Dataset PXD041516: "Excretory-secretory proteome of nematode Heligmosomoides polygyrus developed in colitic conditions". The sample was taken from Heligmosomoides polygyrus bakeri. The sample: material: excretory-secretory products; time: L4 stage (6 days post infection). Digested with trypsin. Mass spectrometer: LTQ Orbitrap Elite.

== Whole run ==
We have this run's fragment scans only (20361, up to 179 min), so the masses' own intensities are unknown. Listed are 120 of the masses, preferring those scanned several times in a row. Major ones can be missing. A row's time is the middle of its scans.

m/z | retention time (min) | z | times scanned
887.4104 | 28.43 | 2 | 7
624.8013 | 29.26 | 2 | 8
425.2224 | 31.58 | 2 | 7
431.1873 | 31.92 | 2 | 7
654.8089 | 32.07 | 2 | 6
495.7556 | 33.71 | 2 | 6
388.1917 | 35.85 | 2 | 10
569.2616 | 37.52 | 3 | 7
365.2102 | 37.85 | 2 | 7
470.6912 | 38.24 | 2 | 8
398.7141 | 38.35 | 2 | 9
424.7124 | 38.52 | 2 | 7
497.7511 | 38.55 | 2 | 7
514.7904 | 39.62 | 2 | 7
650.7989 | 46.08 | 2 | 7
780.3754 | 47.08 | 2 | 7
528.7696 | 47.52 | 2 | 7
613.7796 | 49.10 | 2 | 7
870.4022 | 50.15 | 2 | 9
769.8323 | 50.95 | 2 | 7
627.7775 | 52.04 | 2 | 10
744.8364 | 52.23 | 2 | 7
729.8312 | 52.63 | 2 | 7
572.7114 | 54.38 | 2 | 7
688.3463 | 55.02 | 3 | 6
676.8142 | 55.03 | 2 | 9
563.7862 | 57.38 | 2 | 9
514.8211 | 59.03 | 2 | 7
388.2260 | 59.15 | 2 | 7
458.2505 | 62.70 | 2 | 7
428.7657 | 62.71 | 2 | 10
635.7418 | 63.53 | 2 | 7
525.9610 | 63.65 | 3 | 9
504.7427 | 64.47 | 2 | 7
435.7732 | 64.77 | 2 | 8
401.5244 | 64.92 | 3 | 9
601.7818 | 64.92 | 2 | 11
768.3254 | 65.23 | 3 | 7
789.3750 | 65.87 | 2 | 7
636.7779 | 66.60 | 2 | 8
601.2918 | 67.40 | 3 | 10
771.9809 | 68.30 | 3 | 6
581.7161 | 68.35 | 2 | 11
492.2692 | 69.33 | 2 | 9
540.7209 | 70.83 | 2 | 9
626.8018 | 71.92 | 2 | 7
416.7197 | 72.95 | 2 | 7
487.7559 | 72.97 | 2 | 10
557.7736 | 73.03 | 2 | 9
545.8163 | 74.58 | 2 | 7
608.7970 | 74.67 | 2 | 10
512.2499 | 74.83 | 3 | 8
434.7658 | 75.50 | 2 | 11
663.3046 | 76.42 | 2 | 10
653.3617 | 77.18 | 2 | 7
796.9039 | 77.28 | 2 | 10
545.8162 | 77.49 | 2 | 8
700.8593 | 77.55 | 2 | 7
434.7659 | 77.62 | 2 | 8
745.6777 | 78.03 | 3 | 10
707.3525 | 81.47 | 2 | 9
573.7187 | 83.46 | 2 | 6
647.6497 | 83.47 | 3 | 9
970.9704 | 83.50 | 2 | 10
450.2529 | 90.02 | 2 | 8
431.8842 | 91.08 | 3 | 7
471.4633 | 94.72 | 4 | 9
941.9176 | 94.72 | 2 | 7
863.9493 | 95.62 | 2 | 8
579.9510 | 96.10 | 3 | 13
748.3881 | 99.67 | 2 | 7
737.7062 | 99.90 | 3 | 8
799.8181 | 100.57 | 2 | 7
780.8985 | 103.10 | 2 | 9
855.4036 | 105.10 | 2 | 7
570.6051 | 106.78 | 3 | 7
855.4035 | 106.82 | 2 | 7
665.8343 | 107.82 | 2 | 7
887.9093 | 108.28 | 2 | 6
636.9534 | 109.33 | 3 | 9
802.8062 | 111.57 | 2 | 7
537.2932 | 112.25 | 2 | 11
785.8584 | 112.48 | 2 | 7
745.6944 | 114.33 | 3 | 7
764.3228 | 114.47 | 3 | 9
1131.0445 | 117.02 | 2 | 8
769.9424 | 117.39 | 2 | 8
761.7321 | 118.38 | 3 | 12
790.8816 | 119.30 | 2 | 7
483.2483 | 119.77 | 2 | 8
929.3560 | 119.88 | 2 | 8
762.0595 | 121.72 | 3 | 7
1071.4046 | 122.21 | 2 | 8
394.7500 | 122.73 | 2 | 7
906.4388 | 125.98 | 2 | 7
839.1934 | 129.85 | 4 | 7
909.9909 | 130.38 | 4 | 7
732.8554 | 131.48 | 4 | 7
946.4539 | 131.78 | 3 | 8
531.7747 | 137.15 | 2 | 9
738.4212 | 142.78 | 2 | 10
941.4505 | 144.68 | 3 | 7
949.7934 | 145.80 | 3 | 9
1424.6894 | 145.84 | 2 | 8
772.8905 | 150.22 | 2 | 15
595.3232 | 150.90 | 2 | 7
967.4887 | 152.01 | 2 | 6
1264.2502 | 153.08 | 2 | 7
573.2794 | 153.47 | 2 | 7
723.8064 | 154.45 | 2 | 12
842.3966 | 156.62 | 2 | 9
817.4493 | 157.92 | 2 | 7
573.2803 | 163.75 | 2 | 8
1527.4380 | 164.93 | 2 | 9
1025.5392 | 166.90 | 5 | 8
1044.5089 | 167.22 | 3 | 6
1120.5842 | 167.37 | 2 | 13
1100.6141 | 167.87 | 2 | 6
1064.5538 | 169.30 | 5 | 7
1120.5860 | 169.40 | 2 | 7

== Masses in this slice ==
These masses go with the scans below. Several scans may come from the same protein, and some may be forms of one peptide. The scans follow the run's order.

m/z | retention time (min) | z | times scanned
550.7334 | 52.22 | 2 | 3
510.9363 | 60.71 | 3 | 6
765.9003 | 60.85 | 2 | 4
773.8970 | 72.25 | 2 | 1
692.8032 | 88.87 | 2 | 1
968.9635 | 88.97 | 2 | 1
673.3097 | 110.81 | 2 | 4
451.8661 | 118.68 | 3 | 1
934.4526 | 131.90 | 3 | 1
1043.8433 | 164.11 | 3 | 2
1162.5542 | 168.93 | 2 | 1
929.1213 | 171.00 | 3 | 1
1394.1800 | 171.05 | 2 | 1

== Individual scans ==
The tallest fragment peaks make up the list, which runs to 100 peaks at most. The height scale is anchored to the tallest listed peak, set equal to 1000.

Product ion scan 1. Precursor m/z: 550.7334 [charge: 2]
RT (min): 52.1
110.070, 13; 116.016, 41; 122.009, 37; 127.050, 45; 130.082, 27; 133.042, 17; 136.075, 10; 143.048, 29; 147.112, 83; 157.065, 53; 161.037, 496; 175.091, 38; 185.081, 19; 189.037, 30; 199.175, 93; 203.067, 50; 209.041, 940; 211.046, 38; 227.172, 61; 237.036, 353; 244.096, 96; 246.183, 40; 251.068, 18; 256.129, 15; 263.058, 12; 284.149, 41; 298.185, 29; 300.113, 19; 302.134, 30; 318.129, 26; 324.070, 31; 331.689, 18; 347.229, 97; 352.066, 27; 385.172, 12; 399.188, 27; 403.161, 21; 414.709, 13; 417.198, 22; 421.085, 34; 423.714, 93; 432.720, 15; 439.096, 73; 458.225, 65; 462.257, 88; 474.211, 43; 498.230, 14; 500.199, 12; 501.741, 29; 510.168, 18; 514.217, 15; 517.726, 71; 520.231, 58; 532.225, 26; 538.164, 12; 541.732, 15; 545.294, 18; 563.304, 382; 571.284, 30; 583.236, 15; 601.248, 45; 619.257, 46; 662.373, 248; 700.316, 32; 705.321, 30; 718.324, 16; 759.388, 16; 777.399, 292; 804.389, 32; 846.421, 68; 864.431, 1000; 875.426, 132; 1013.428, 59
Sequence: SC[Methylthio]SDVTDTVK (almost certain, 99%)
Marked peaks:
* 147.11 = y1
* 246.18 = y2
* 347.23 = y3
* 462.26 = y4
* 563.30 = y5
* 662.37 = y6
* 331.69 = y6^2
* 777.40 = y7
* 864.43 = y8
* 432.72 = y8^2
* 1013.43 = y9
* 237.04 = b2
* 324.07 = b3
* 439.10 = b4
* 538.16 = b5
* 545.29 = y5-H2O
* 759.39 = y7-H2O
* 846.42 = y8-H2O
* 423.71 = y8-H2O^2
* 421.09 = b4-H2O
* 209.04 = a2
* 510.17 = a5
* 541.73 = p-H2O^2
* 203.07 = internal SD
* 302.13 = internal SDV
* 318.13 = internal TDT
* 352.07 = internal C[Methylthio]SD
* 417.20 = internal VTDT

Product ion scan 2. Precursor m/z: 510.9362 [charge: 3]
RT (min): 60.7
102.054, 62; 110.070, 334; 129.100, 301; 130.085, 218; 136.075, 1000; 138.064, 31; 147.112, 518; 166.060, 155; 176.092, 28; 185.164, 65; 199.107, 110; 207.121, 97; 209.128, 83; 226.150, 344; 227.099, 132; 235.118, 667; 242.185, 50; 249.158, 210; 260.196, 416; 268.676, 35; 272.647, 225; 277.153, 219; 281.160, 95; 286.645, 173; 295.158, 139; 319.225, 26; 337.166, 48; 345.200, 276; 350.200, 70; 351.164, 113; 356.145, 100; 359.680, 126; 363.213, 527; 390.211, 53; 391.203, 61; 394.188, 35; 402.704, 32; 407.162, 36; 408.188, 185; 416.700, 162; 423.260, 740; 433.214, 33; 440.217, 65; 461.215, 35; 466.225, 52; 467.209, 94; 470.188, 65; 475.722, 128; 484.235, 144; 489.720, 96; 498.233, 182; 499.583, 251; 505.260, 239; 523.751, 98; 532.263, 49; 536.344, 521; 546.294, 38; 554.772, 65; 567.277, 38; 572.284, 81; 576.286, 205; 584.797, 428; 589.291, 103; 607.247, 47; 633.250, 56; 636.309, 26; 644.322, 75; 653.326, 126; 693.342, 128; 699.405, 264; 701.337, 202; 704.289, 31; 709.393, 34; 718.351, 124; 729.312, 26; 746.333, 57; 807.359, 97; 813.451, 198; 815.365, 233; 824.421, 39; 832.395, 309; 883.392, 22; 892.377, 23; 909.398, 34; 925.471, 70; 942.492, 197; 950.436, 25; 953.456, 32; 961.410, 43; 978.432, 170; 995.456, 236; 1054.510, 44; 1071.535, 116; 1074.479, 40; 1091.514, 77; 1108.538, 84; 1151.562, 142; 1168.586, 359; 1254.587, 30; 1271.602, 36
Sequence: KPHPEENYIYLK (almost certain, 99%)
Marked peaks:
* 147.11 = y1
* 260.20 = y2
* 423.26 = y3
* 536.34 = y4
* 268.68 = y4^2
* 699.41 = y5
* 813.45 = y6
* 942.49 = y7
* 1071.54 = y8
* 1168.59 = y9
* 584.80 = y9^2
* 653.33 = y10^2
* 363.21 = b3
* 295.16 = b5^2
* 718.35 = b6
* 359.68 = b6^2
* 832.40 = b7
* 416.70 = b7^2
* 995.46 = b8
* 498.23 = b8^2
* 1108.54 = b9
* 554.77 = b9^2
* 1271.60 = b10
* 636.31 = b10^2
* 130.09 = y1-NH3
* 242.19 = y2-H2O
* 925.47 = y7-NH3
* 1054.51 = y8-NH3
* 1151.56 = y9-NH3
* 576.29 = y9-NH3^2
* 644.32 = y10-H2O^2
* 693.34 = y11-NH3^2
* 209.13 = b2-NH3
* 345.20 = b3-H2O
* 572.28 = b5-NH3
* 286.65 = b5-NH3^2
* 351.16 = b6-NH3^2
* 815.37 = b7-NH3
* 408.19 = b7-NH3^2
* 978.43 = b8-NH3
* 489.72 = b8-NH3^2
* 1091.51 = b9-NH3
* 1254.59 = b10-NH3
* 505.26 = p-NH3^3
* 235.12 = internal PH
* 249.16 = internal YI-CO
* 277.15 = internal YI
* 356.15 = internal PEE
* 440.22 = internal YIY
* 461.22 = internal PHPE
* 470.19 = internal PEEN
* 633.25 = internal PEENY
* 746.33 = internal PEENYI
* 102.05 = immonium E
* 110.07 = immonium H
* 136.08 = immonium Y

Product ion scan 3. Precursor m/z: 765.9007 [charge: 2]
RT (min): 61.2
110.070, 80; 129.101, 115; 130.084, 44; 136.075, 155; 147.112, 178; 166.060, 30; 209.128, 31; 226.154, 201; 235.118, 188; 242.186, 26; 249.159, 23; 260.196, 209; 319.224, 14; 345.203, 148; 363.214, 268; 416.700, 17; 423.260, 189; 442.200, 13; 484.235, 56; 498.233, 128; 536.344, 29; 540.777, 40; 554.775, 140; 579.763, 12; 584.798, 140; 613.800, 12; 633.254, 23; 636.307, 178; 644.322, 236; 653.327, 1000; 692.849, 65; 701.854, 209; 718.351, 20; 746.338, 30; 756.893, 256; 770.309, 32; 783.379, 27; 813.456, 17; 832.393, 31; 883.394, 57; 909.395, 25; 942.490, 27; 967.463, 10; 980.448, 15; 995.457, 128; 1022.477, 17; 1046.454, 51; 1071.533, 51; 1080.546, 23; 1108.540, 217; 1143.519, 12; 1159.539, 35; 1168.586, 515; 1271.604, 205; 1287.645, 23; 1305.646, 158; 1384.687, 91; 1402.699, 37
Same neutral mass as scan 2, at another charge. The peaks in common include scan 2's y3, y4, y6, y7, y8, y9, y9^2 and y10^2.
Sequence: KPHPEENYIYLK (almost certain, 99%)
Marked peaks:
* 147.11 = y1
* 260.20 = y2
* 423.26 = y3
* 536.34 = y4
* 813.46 = y6
* 942.49 = y7
* 1071.53 = y8
* 1168.59 = y9
* 584.80 = y9^2
* 1305.65 = y10
* 653.33 = y10^2
* 1402.70 = y11
* 701.85 = y11^2
* 226.15 = b2
* 363.21 = b3
* 718.35 = b6
* 832.39 = b7
* 416.70 = b7^2
* 995.46 = b8
* 498.23 = b8^2
* 1108.54 = b9
* 554.78 = b9^2
* 1271.60 = b10
* 636.31 = b10^2
* 1384.69 = b11
* 692.85 = b11^2
* 129.10 = y1-H2O
* 130.08 = y1-NH3
* 242.19 = y2-H2O
* 1287.65 = y10-H2O
* 644.32 = y10-H2O^2
* 209.13 = b2-NH3
* 345.20 = b3-H2O
* 967.46 = a8
* 1080.55 = a9
* 756.89 = p-H2O^2
* 235.12 = internal PH
* 633.25 = internal PEENY
* 746.34 = internal PEENYI
* 110.07 = immonium H
* 136.08 = immonium Y

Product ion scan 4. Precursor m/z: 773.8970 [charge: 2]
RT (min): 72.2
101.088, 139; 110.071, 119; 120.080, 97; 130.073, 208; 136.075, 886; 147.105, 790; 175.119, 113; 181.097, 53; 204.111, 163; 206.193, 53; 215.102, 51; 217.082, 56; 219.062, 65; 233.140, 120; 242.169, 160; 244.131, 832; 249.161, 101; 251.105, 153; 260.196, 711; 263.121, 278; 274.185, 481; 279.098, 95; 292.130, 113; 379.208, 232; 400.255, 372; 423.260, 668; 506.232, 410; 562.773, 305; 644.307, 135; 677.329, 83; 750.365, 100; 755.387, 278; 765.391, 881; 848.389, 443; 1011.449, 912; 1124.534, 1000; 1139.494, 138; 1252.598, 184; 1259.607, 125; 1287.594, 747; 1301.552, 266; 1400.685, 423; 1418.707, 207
Relative to scan 3, this peptide measures about 15.99 Da heavier. Recurring here: scan 3's y2 and y3. Moved by the same mass, divided by the ion's charge: that scan's b3 to 379.21, b7 to 848.39, b8 to 1011.45, b8^2 to 506.23, b9 to 1124.53.
Sequence: KP[Oxidation]HPEENYIYLK (about even, 60%); alternatively KPH[Oxidation]PEENYIYLK (less likely, 10%); alternatively none of these (less likely, 30%)
Same sequence; the site is what is uncertain.
Marked peaks, assuming the first:
* 260.20 = y2
* 423.26 = y3
* 1418.71 = y11
* 379.21 = b3
* 848.39 = b7
* 1011.45 = b8
* 506.23 = b8^2
* 1124.53 = b9
* 562.77 = b9^2
* 1287.59 = b10
* 644.31 = b10^2
* 1400.69 = b11
* 1259.61 = a10
* 765.39 = p-NH3^2
* 110.07 = immonium H
* 136.08 = immonium Y

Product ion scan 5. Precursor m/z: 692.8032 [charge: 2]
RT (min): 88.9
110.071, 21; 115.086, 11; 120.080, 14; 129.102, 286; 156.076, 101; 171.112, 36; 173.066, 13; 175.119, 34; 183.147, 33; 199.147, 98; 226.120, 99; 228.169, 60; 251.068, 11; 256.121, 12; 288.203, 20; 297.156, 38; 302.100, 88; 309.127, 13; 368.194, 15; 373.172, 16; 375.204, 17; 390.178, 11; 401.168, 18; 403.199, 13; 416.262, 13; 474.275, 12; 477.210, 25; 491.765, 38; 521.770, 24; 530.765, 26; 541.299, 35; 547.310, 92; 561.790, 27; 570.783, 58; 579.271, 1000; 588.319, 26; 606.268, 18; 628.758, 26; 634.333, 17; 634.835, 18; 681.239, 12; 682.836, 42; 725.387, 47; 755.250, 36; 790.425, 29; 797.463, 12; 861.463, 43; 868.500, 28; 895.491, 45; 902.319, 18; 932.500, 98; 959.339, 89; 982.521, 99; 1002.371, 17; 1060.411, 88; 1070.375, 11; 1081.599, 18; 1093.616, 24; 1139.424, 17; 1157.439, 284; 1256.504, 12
Sequence: unidentified

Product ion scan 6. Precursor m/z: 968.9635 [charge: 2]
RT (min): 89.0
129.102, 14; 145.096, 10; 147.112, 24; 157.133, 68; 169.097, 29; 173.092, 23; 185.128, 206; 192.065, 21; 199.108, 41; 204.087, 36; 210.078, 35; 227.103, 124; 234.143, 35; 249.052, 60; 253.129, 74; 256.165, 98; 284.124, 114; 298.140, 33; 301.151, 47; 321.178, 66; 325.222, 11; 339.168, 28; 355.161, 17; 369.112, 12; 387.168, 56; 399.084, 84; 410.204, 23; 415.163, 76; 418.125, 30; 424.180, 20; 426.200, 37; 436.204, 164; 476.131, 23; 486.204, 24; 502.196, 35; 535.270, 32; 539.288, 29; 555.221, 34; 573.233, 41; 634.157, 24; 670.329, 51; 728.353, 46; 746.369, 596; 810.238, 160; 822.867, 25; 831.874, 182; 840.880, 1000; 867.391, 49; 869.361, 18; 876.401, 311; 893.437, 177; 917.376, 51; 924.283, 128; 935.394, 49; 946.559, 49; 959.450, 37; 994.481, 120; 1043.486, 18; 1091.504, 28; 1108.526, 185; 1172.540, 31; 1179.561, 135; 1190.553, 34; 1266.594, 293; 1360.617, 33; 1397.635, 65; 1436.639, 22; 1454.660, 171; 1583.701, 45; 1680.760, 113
Sequence: ALAPEGMSANTFPNVDSSK as its M+1 isotope (almost certain, 99%)
Marked peaks:
* 147.11 = y1
* 234.14 = y2
* 321.18 = y3
* 436.20 = y4
* 535.27 = y5
* 746.37 = y7
* 893.44 = y8
* 994.48 = y9
* 1108.53 = y10
* 1179.56 = y11
* 1266.59 = y12
* 1397.64 = y13
* 1454.66 = y14
* 1583.70 = y15
* 1680.76 = y16
* 840.88 = y16^2
* 876.40 = y17^2
* 185.13 = b2
* 256.17 = b3
* 539.29 = b6
* 670.33 = b7
* 1043.49 = b11
* 1190.55 = b12
* 129.10 = y1-H2O
* 728.35 = y7-H2O
* 1091.50 = y10-NH3
* 1436.64 = y14-H2O
* 831.87 = y16-H2O^2
* 867.39 = y17-H2O^2
* 1172.54 = b12-H2O
* 157.13 = a2
* 959.45 = p-H2O^2
* 169.10 = internal AP
* 199.11 = internal PE-CO
* 227.10 = internal PE
* 284.12 = internal PEG
* 298.14 = internal APE
* 355.16 = internal APEG
* 415.16 = internal PEGM
* 426.20 = internal PNVD
* 502.20 = internal PEGMS
* 573.23 = internal PEGMSA

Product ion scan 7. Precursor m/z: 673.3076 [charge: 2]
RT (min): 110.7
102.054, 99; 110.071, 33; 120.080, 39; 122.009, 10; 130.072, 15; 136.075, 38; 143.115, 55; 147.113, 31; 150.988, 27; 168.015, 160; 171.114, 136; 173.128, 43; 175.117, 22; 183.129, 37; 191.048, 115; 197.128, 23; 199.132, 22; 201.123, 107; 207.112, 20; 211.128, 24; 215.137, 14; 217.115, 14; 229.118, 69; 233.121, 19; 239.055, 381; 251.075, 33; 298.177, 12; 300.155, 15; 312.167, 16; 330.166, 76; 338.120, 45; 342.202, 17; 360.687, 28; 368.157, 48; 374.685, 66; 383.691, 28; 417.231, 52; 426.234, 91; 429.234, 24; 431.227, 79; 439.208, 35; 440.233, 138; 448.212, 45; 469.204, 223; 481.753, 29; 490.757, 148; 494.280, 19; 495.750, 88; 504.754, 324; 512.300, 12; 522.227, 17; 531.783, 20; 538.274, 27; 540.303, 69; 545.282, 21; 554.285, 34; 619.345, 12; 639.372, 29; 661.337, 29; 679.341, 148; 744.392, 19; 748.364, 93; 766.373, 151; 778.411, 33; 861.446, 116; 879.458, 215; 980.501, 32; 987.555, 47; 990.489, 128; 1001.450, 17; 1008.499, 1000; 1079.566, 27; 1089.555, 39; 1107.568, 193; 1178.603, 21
Sequence: TEHTPISLEVAC[Methylthio] (almost certain, 99%)
Marked peaks:
* 168.02 = y1
* 239.06 = y2
* 338.12 = y3
* 368.16 = b3
* 469.20 = b4
* 679.34 = b6
* 766.37 = b7
* 383.69 = b7^2
* 879.46 = b8
* 440.23 = b8^2
* 1008.50 = b9
* 504.75 = b9^2
* 1107.57 = b10
* 554.29 = b10^2
* 1178.60 = b11
* 661.34 = b6-H2O
* 748.36 = b7-H2O
* 374.69 = b7-H2O^2
* 861.45 = b8-H2O
* 431.23 = b8-H2O^2
* 990.49 = b9-H2O
* 495.75 = b9-H2O^2
* 1089.56 = b10-H2O
* 545.28 = b10-H2O^2
* 980.50 = a9
* 171.11 = internal VA
* 173.13 = internal IS-CO
* 201.12 = internal IS
* 229.12 = internal EV
* 298.18 = internal PIS
* 300.16 = internal EVA
* 330.17 = internal SLE
* 342.20 = internal LEV
* 429.23 = internal SLEV
* 540.30 = internal PISLE
* 639.37 = internal PISLEV
* 102.05 = immonium E
* 110.07 = immonium H

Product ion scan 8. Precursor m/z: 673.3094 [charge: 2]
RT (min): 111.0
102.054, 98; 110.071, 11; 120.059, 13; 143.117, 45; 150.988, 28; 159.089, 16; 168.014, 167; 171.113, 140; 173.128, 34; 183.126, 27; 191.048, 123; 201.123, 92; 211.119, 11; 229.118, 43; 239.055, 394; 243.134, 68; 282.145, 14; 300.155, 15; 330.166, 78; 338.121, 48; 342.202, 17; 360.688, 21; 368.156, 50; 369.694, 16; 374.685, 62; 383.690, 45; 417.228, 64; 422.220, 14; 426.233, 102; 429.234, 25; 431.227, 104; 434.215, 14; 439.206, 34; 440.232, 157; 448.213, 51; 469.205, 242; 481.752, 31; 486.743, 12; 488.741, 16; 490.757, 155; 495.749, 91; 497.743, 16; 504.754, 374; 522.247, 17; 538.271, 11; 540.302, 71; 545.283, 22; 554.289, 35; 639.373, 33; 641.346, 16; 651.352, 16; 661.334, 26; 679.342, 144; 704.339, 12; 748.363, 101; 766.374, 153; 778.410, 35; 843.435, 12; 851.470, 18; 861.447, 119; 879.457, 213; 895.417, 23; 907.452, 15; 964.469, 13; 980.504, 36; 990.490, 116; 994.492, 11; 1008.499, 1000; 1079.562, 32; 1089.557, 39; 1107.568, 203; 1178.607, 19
The same precursor as scan 7 and at about the same time. The peaks in common include that scan's b9, b9^2, b10, b10^2, b11, y1, y2 and y3.
Sequence: TEHTPISLEVAC[Methylthio] (almost certain, 99%)
Marked peaks:
* 168.01 = y1
* 239.06 = y2
* 338.12 = y3
* 368.16 = b3
* 469.21 = b4
* 679.34 = b6
* 766.37 = b7
* 383.69 = b7^2
* 879.46 = b8
* 440.23 = b8^2
* 1008.50 = b9
* 504.75 = b9^2
* 1107.57 = b10
* 554.29 = b10^2
* 1178.61 = b11
* 661.33 = b6-H2O
* 748.36 = b7-H2O
* 374.69 = b7-H2O^2
* 861.45 = b8-H2O
* 431.23 = b8-H2O^2
* 990.49 = b9-H2O
* 495.75 = b9-H2O^2
* 1089.56 = b10-H2O
* 545.28 = b10-H2O^2
* 980.50 = a9
* 143.12 = internal VA-CO
* 171.11 = internal VA
* 173.13 = internal IS-CO
* 201.12 = internal IS
* 229.12 = internal EV
* 243.13 = internal LE
* 282.15 = internal EVA-H2O
* 300.16 = internal EVA
* 330.17 = internal SLE
* 342.20 = internal LEV
* 429.23 = internal SLEV
* 540.30 = internal PISLE
* 639.37 = internal PISLEV
* 102.05 = immonium E
* 110.07 = immonium H

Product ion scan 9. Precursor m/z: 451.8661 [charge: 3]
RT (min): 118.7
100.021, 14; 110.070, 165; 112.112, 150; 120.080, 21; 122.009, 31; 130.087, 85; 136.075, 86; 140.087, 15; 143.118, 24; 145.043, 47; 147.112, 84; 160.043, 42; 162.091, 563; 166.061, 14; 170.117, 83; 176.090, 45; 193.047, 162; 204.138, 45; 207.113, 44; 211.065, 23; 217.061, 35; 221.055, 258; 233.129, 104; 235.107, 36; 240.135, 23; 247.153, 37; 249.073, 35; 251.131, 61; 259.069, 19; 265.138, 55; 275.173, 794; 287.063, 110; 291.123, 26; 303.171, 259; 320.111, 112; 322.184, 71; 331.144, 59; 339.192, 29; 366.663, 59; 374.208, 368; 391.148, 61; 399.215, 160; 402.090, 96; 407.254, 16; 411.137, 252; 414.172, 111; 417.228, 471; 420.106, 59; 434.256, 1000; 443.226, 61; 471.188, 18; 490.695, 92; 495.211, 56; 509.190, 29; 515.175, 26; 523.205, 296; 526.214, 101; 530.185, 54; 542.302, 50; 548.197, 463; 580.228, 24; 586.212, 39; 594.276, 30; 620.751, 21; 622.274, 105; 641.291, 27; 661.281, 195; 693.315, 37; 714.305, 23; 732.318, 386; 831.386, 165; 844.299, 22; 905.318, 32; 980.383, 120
Sequence: [Delta:H(2)C(2)]-IYAC[Methylthio]VAIHC[Methylthio]DK (highly likely, 90%)
Marked peaks:
* 147.11 = y1
* 411.14 = y3
* 548.20 = y4
* 661.28 = y5
* 331.14 = y5^2
* 732.32 = y6
* 366.66 = y6^2
* 831.39 = y7
* 980.38 = y8
* 490.70 = y8^2
* 526.21 = y9^2
* 303.17 = b2
* 374.21 = b3
* 523.21 = b4
* 622.27 = b5
* 693.32 = b6
* 130.09 = y1-NH3
* 530.19 = y4-H2O
* 714.31 = y6-H2O
* 112.11 = a1
* 275.17 = a2
* 495.21 = a4
* 594.28 = a5
* 207.11 = internal YA-CO
* 235.11 = internal YA
* 249.07 = internal C[Methylthio]V
* 259.07 = internal HC[Methylthio]-CO
* 287.06 = internal HC[Methylthio]
* 320.11 = internal AC[Methylthio]V
* 391.15 = internal AC[Methylthio]VA
* 402.09 = internal HC[Methylthio]D
* 471.19 = internal AIHC[Methylthio]
* 515.18 = internal IHC[Methylthio]D
* 110.07 = immonium H
* 136.08 = immonium Y

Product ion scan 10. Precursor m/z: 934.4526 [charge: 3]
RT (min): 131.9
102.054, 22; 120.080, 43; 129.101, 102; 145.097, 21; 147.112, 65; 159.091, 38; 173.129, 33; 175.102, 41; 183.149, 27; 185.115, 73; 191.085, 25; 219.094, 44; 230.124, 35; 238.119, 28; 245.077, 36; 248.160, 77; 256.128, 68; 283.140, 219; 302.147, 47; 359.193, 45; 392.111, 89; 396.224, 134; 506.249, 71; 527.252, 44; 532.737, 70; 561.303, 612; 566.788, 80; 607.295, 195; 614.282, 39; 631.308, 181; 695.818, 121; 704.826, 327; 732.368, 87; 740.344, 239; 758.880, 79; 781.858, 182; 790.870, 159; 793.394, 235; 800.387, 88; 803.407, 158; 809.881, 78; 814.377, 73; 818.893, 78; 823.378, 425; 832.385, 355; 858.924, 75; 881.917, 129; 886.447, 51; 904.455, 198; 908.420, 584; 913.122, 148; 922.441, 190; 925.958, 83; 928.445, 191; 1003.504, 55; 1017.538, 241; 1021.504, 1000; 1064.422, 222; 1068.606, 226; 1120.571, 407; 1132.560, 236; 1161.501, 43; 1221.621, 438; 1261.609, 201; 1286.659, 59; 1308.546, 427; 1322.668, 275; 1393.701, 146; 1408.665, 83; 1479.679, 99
Sequence: KGEFVGNATLDEM[Oxidation]ATTVLDSVTEETK (almost certain, 99%)
Marked peaks:
* 147.11 = y1
* 248.16 = y2
* 506.25 = y4
* 607.30 = y5
* 793.39 = y7
* 908.42 = y8
* 1021.50 = y9
* 1120.57 = y10
* 1221.62 = y11
* 1322.67 = y12
* 1393.70 = y13
* 561.30 = b5
* 732.37 = b7
* 803.41 = b8
* 904.46 = b9
* 1017.54 = b10
* 1132.56 = b11
* 566.79 = b11^2
* 1261.61 = b12
* 631.31 = b12^2
* 704.83 = b13^2
* 1479.68 = b14
* 740.34 = b14^2
* 790.87 = b15^2
* 129.10 = y1-H2O
* 359.19 = y3-H2O
* 1003.50 = y9-H2O
* 886.45 = b9-H2O
* 695.82 = b13-H2O^2
* 781.86 = b15-H2O^2
* 832.39 = b16-H2O^2
* 881.92 = b17-H2O^2
* 913.12 = p-CH4SO^3
* 928.45 = p-H2O^3
* 245.08 = internal DE
* 392.11 = internal DEM[Oxidation]
* 102.05 = immonium E
* 120.08 = immonium F

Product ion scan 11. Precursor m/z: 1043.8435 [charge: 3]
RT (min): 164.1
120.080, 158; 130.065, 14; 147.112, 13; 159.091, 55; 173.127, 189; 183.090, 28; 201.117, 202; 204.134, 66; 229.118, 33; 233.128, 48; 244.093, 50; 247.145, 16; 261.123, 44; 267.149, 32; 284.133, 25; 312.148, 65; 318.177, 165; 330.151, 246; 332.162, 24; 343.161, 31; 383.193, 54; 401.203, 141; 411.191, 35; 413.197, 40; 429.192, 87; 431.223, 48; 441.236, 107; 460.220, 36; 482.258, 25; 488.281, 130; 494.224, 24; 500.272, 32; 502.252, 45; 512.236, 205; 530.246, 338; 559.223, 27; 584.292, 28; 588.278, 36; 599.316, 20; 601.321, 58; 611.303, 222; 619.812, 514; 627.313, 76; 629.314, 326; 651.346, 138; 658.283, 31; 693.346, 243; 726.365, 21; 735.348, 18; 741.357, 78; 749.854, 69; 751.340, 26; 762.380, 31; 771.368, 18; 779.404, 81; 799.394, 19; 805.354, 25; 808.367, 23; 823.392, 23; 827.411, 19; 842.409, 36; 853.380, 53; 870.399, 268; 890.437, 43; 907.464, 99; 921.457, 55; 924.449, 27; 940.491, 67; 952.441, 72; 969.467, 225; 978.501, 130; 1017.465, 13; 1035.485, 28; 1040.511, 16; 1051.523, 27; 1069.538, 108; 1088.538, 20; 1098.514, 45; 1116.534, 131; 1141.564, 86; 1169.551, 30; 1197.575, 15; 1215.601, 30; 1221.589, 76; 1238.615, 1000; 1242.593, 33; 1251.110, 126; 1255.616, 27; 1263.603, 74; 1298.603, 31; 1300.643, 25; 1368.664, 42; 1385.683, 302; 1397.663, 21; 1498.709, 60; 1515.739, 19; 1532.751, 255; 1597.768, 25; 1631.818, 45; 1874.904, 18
Sequence: TVEAEVPTLEWNEVFFPYAQQYGINGK (almost certain, 99%)
Marked peaks:
* 147.11 = y1
* 204.13 = y2
* 318.18 = y3
* 488.28 = y5
* 651.35 = y6
* 779.40 = y7
* 907.46 = y8
* 978.50 = y9
* 1141.56 = y10
* 1238.62 = y11
* 619.81 = y11^2
* 1385.68 = y12
* 693.35 = y12^2
* 1532.75 = y13
* 1631.82 = y14
* 1874.90 = y16
* 1251.11 = y21^2
* 1300.64 = y22^2
* 401.20 = b4
* 530.25 = b5
* 629.31 = b6
* 726.37 = b7
* 827.41 = b8
* 940.49 = b9
* 1069.54 = b10
* 1255.62 = b11
* 1498.71 = b13
* 1597.77 = b14
* 762.38 = y7-NH3
* 890.44 = y8-NH3
* 1221.59 = y11-NH3
* 1368.66 = y12-NH3
* 1515.74 = y13-NH3
* 1242.59 = y21-NH3^2
* 383.19 = b4-H2O
* 512.24 = b5-H2O
* 611.30 = b6-H2O
* 1051.52 = b10-H2O
* 173.13 = a2
* 502.25 = a5
* 601.32 = a6
* 229.12 = internal VE
* 233.13 = internal PY-CO
* 244.09 = internal NE
* 247.15 = internal VF
* 261.12 = internal PY
* 332.16 = internal PYA
* 343.16 = internal NEV
* 441.24 = internal PTLE
* 460.22 = internal PYAQ
* 588.28 = internal PYAQQ
* 627.31 = internal PTLEW
* 741.36 = internal PTLEWN
* 751.34 = internal PYAQQY
* 120.08 = immonium F
* 159.09 = immonium W

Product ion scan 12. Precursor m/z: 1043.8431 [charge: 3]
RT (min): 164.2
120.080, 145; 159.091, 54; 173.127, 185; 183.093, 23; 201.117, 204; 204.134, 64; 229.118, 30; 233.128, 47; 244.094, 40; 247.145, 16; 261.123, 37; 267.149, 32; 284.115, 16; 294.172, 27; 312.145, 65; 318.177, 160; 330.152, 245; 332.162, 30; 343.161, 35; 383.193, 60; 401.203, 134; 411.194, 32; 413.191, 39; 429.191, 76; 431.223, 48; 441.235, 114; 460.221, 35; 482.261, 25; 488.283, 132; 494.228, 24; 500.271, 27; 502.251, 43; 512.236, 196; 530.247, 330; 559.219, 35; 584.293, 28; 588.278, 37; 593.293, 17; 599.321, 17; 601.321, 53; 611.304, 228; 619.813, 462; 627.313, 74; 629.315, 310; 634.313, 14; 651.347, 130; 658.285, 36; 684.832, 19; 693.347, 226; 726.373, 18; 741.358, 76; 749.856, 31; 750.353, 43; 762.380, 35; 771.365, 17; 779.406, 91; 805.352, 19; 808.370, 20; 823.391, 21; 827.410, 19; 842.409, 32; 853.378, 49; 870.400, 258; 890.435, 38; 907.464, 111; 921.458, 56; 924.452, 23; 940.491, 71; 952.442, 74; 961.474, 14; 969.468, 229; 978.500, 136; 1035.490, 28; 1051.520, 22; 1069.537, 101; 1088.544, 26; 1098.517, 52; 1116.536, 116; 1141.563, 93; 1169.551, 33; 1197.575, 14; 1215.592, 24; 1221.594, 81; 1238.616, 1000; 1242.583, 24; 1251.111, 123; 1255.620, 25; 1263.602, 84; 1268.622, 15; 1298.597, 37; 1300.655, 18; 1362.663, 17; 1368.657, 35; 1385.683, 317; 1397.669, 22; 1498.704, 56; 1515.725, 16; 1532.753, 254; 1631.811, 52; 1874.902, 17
The same precursor as scan 11 and at about the same time. Shared peaks include that scan's y11^2, y12, y12^2, y13, y14, y16, y21^2 and y22^2.
Sequence: TVEAEVPTLEWNEVFFPYAQQYGINGK (almost certain, 99%)
Marked peaks:
* 204.13 = y2
* 318.18 = y3
* 488.28 = y5
* 651.35 = y6
* 779.41 = y7
* 907.46 = y8
* 978.50 = y9
* 1141.56 = y10
* 1238.62 = y11
* 619.81 = y11^2
* 1385.68 = y12
* 693.35 = y12^2
* 1532.75 = y13
* 1631.81 = y14
* 1874.90 = y16
* 1251.11 = y21^2
* 1300.66 = y22^2
* 401.20 = b4
* 530.25 = b5
* 629.32 = b6
* 726.37 = b7
* 827.41 = b8
* 940.49 = b9
* 1069.54 = b10
* 1255.62 = b11
* 1498.70 = b13
* 634.31 = y6-NH3
* 762.38 = y7-NH3
* 890.44 = y8-NH3
* 961.47 = y9-NH3
* 1221.59 = y11-NH3
* 1368.66 = y12-NH3
* 684.83 = y12-NH3^2
* 1515.73 = y13-NH3
* 383.19 = b4-H2O
* 512.24 = b5-H2O
* 611.30 = b6-H2O
* 173.13 = a2
* 502.25 = a5
* 601.32 = a6
* 229.12 = internal VE
* 233.13 = internal PY-CO
* 244.09 = internal NE
* 247.15 = internal VF
* 261.12 = internal PY
* 332.16 = internal PYA
* 343.16 = internal NEV
* 441.24 = internal PTLE
* 460.22 = internal PYAQ
* 559.22 = internal EWNE
* 588.28 = internal PYAQQ
* 627.31 = internal PTLEW
* 741.36 = internal PTLEWN
* 120.08 = immonium F
* 159.09 = immonium W

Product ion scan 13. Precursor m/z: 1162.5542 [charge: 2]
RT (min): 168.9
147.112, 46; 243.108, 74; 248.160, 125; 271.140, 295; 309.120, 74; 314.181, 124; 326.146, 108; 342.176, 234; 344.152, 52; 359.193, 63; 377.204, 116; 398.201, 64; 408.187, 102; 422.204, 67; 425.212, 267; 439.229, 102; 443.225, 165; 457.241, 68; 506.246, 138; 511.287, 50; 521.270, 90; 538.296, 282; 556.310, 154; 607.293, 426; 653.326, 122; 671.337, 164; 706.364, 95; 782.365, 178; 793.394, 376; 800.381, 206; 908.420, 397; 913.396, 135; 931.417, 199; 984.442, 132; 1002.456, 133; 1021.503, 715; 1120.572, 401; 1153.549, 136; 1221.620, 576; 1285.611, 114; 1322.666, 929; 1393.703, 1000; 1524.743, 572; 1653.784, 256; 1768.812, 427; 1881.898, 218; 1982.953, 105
Compared with scan 10, the neutral mass is about 477.24 Da lighter. Recurring here: that scan's y5, y7, y8, y9, y10, y11, y12 and y13. Moved by the same mass: that scan's b14 to 1002.46 (b10 here).
Sequence: VGNATLDEMATTVLDSVTEETK (highly likely, 90%)
Marked peaks:
* 147.11 = y1
* 248.16 = y2
* 377.20 = y3
* 506.25 = y4
* 607.29 = y5
* 706.36 = y6
* 793.39 = y7
* 908.42 = y8
* 1021.50 = y9
* 1120.57 = y10
* 1221.62 = y11
* 1322.67 = y12
* 1393.70 = y13
* 1524.74 = y14
* 1653.78 = y15
* 1768.81 = y16
* 1881.90 = y17
* 1982.95 = y18
* 271.14 = b3
* 342.18 = b4
* 443.23 = b5
* 556.31 = b6
* 671.34 = b7
* 800.38 = b8
* 931.42 = b9
* 1002.46 = b10
* 359.19 = y3-H2O
* 425.21 = b5-H2O
* 538.30 = b6-H2O
* 653.33 = b7-H2O
* 782.37 = b8-H2O
* 984.44 = b10-H2O
* 1285.61 = b13-H2O
* 314.18 = a4
* 1153.55 = p-H2O^2
* 243.11 = internal GNA

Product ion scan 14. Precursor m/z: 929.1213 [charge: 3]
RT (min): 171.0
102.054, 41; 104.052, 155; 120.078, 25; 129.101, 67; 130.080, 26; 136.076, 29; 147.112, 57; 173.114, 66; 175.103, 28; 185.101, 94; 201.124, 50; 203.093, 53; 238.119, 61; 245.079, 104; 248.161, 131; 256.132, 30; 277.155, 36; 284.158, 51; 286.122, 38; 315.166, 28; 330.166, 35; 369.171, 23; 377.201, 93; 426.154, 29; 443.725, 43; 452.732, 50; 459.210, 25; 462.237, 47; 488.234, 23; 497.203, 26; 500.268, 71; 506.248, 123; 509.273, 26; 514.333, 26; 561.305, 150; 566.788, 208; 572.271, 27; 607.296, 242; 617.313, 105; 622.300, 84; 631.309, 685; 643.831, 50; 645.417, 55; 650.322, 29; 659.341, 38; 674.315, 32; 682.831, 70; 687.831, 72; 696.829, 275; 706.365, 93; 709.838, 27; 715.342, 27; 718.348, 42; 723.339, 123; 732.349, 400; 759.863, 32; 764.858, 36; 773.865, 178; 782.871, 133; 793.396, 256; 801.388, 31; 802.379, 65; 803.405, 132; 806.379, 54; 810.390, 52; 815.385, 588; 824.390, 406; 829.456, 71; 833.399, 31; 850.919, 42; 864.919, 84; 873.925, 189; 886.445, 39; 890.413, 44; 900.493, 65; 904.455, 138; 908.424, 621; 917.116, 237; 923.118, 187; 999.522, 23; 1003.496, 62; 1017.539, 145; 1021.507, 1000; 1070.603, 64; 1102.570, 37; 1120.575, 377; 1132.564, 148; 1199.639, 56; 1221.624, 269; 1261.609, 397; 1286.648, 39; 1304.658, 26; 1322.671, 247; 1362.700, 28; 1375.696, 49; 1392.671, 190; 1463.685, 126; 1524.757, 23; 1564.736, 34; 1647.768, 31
Against scan 10, this peptide measures about 15.99 Da lighter. Recurring here: scan 10's y4, y5, y7, y8, y9, y10, y11 and y12. Moved by the same mass, divided by the ion's charge: scan 10's b13^2 to 696.83, b14 to 1463.69, b14^2 to 732.35, b15^2 to 782.87.
Sequence: KGEFVGNATLDEMATTVLDSVTEETK (almost certain, 99%)
Marked peaks:
* 147.11 = y1
* 248.16 = y2
* 377.20 = y3
* 506.25 = y4
* 607.30 = y5
* 706.37 = y6
* 793.40 = y7
* 908.42 = y8
* 1021.51 = y9
* 1120.58 = y10
* 1221.62 = y11
* 1322.67 = y12
* 1524.76 = y14
* 315.17 = b3
* 462.24 = b4
* 561.31 = b5
* 803.41 = b8
* 904.46 = b9
* 452.73 = b9^2
* 1017.54 = b10
* 509.27 = b10^2
* 1132.56 = b11
* 566.79 = b11^2
* 1261.61 = b12
* 631.31 = b12^2
* 696.83 = b13^2
* 1463.69 = b14
* 732.35 = b14^2
* 1564.74 = b15
* 782.87 = b15^2
* 833.40 = b16^2
* 129.10 = y1-H2O
* 488.23 = y4-H2O
* 890.41 = y8-H2O
* 1003.50 = y9-H2O
* 1102.57 = y10-H2O
* 1304.66 = y12-H2O
* 1375.70 = y13-H2O
* 715.34 = b7-NH3
* 886.45 = b9-H2O
* 443.73 = b9-H2O^2
* 999.52 = b10-H2O
* 500.27 = b10-H2O^2
* 622.30 = b12-H2O^2
* 687.83 = b13-H2O^2
* 723.34 = b14-H2O^2
* 773.87 = b15-H2O^2
* 1647.77 = b16-H2O
* 824.39 = b16-H2O^2
* 873.93 = b17-H2O^2
* 923.12 = p-H2O^3
* 201.12 = internal TV
* 245.08 = internal DE
* 330.17 = internal TLD
* 459.21 = internal TLDE
* 102.05 = immonium E
* 104.05 = immonium M

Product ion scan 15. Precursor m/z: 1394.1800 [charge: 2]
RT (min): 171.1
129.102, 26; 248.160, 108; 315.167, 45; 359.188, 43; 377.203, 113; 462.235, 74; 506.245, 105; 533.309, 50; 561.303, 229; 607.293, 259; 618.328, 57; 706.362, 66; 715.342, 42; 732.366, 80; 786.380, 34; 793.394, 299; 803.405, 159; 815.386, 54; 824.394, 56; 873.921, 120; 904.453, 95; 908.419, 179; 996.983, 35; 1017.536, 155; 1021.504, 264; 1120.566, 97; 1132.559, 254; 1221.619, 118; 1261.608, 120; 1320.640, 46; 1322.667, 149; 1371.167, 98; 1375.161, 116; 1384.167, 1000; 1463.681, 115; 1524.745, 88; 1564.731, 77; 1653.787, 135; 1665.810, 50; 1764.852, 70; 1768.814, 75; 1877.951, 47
Sequence: KGEFVGNATLDEMATTVLDSVTEETK as its M+2 isotope (almost certain, 99%)
Marked peaks:
* 248.16 = y2
* 377.20 = y3
* 506.25 = y4
* 607.29 = y5
* 706.36 = y6
* 793.39 = y7
* 908.42 = y8
* 1021.50 = y9
* 1120.57 = y10
* 1221.62 = y11
* 1322.67 = y12
* 1524.75 = y14
* 1653.79 = y15
* 1768.81 = y16
* 315.17 = b3
* 462.24 = b4
* 561.30 = b5
* 618.33 = b6
* 732.37 = b7
* 803.41 = b8
* 904.45 = b9
* 1017.54 = b10
* 1132.56 = b11
* 1261.61 = b12
* 1463.68 = b14
* 1564.73 = b15
* 1764.85 = b17
* 996.98 = b19^2
* 129.10 = y1-H2O
* 359.19 = y3-H2O
* 715.34 = b7-NH3
* 786.38 = b8-NH3
* 824.39 = b16-H2O^2
* 873.92 = b17-H2O^2
* 533.31 = a5
* 1384.17 = p-H2O^2

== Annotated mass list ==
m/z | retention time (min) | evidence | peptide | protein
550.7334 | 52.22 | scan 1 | SC[Methylthio]SDVTDTVK | Piwi domain-containing protein (A0A183FQV4)
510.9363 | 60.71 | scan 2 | KPHPEENYIYLK | Piwi domain-containing protein (A0A183FQV4)
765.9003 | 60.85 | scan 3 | KPHPEENYIYLK | Piwi domain-containing protein (A0A183FQV4)
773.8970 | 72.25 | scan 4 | KP[Oxidation]HPEENYIYLK (uncertain) | Piwi domain-containing protein (A0A183FQV4), if the peptide is right
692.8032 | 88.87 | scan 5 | not assigned | -
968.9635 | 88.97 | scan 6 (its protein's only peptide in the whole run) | ALAPEGMSANTFPNVDSSK as its M+1 isotope | SCP domain-containing protein (A0A183FUZ3) (rests on one peptide)
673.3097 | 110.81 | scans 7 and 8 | TEHTPISLEVAC[Methylthio] | Piwi domain-containing protein (A0A183FQV4)
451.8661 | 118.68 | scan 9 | [Delta:H(2)C(2)]-IYAC[Methylthio]VAIHC[Methylthio]DK | Piwi domain-containing protein (A0A183FQV4)
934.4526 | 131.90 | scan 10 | KGEFVGNATLDEM[Oxidation]ATTVLDSVTEETK | Piwi domain-containing protein (A0A183FQV4)
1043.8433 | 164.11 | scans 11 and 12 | TVEAEVPTLEWNEVFFPYAQQYGINGK | Piwi domain-containing protein (A0A183FQV4)
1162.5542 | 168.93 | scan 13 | VGNATLDEMATTVLDSVTEETK | Piwi domain-containing protein (A0A183FQV4)
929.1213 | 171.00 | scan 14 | KGEFVGNATLDEMATTVLDSVTEETK | Piwi domain-containing protein (A0A183FQV4)
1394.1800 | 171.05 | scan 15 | KGEFVGNATLDEMATTVLDSVTEETK as its M+2 isotope | Piwi domain-containing protein (A0A183FQV4)

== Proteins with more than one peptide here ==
- Scans 1, 2, 3, 7, 8, 9, 10, 11, 12, 13, 14 and 15: 7 peptides of Piwi domain-containing protein (HPBE_LOCUS10154, A0A183FQV4). These scans cover residues 19-28, 34-72, 74-99 and 110-132 of its 135 residues. Scan 4 may belong here too.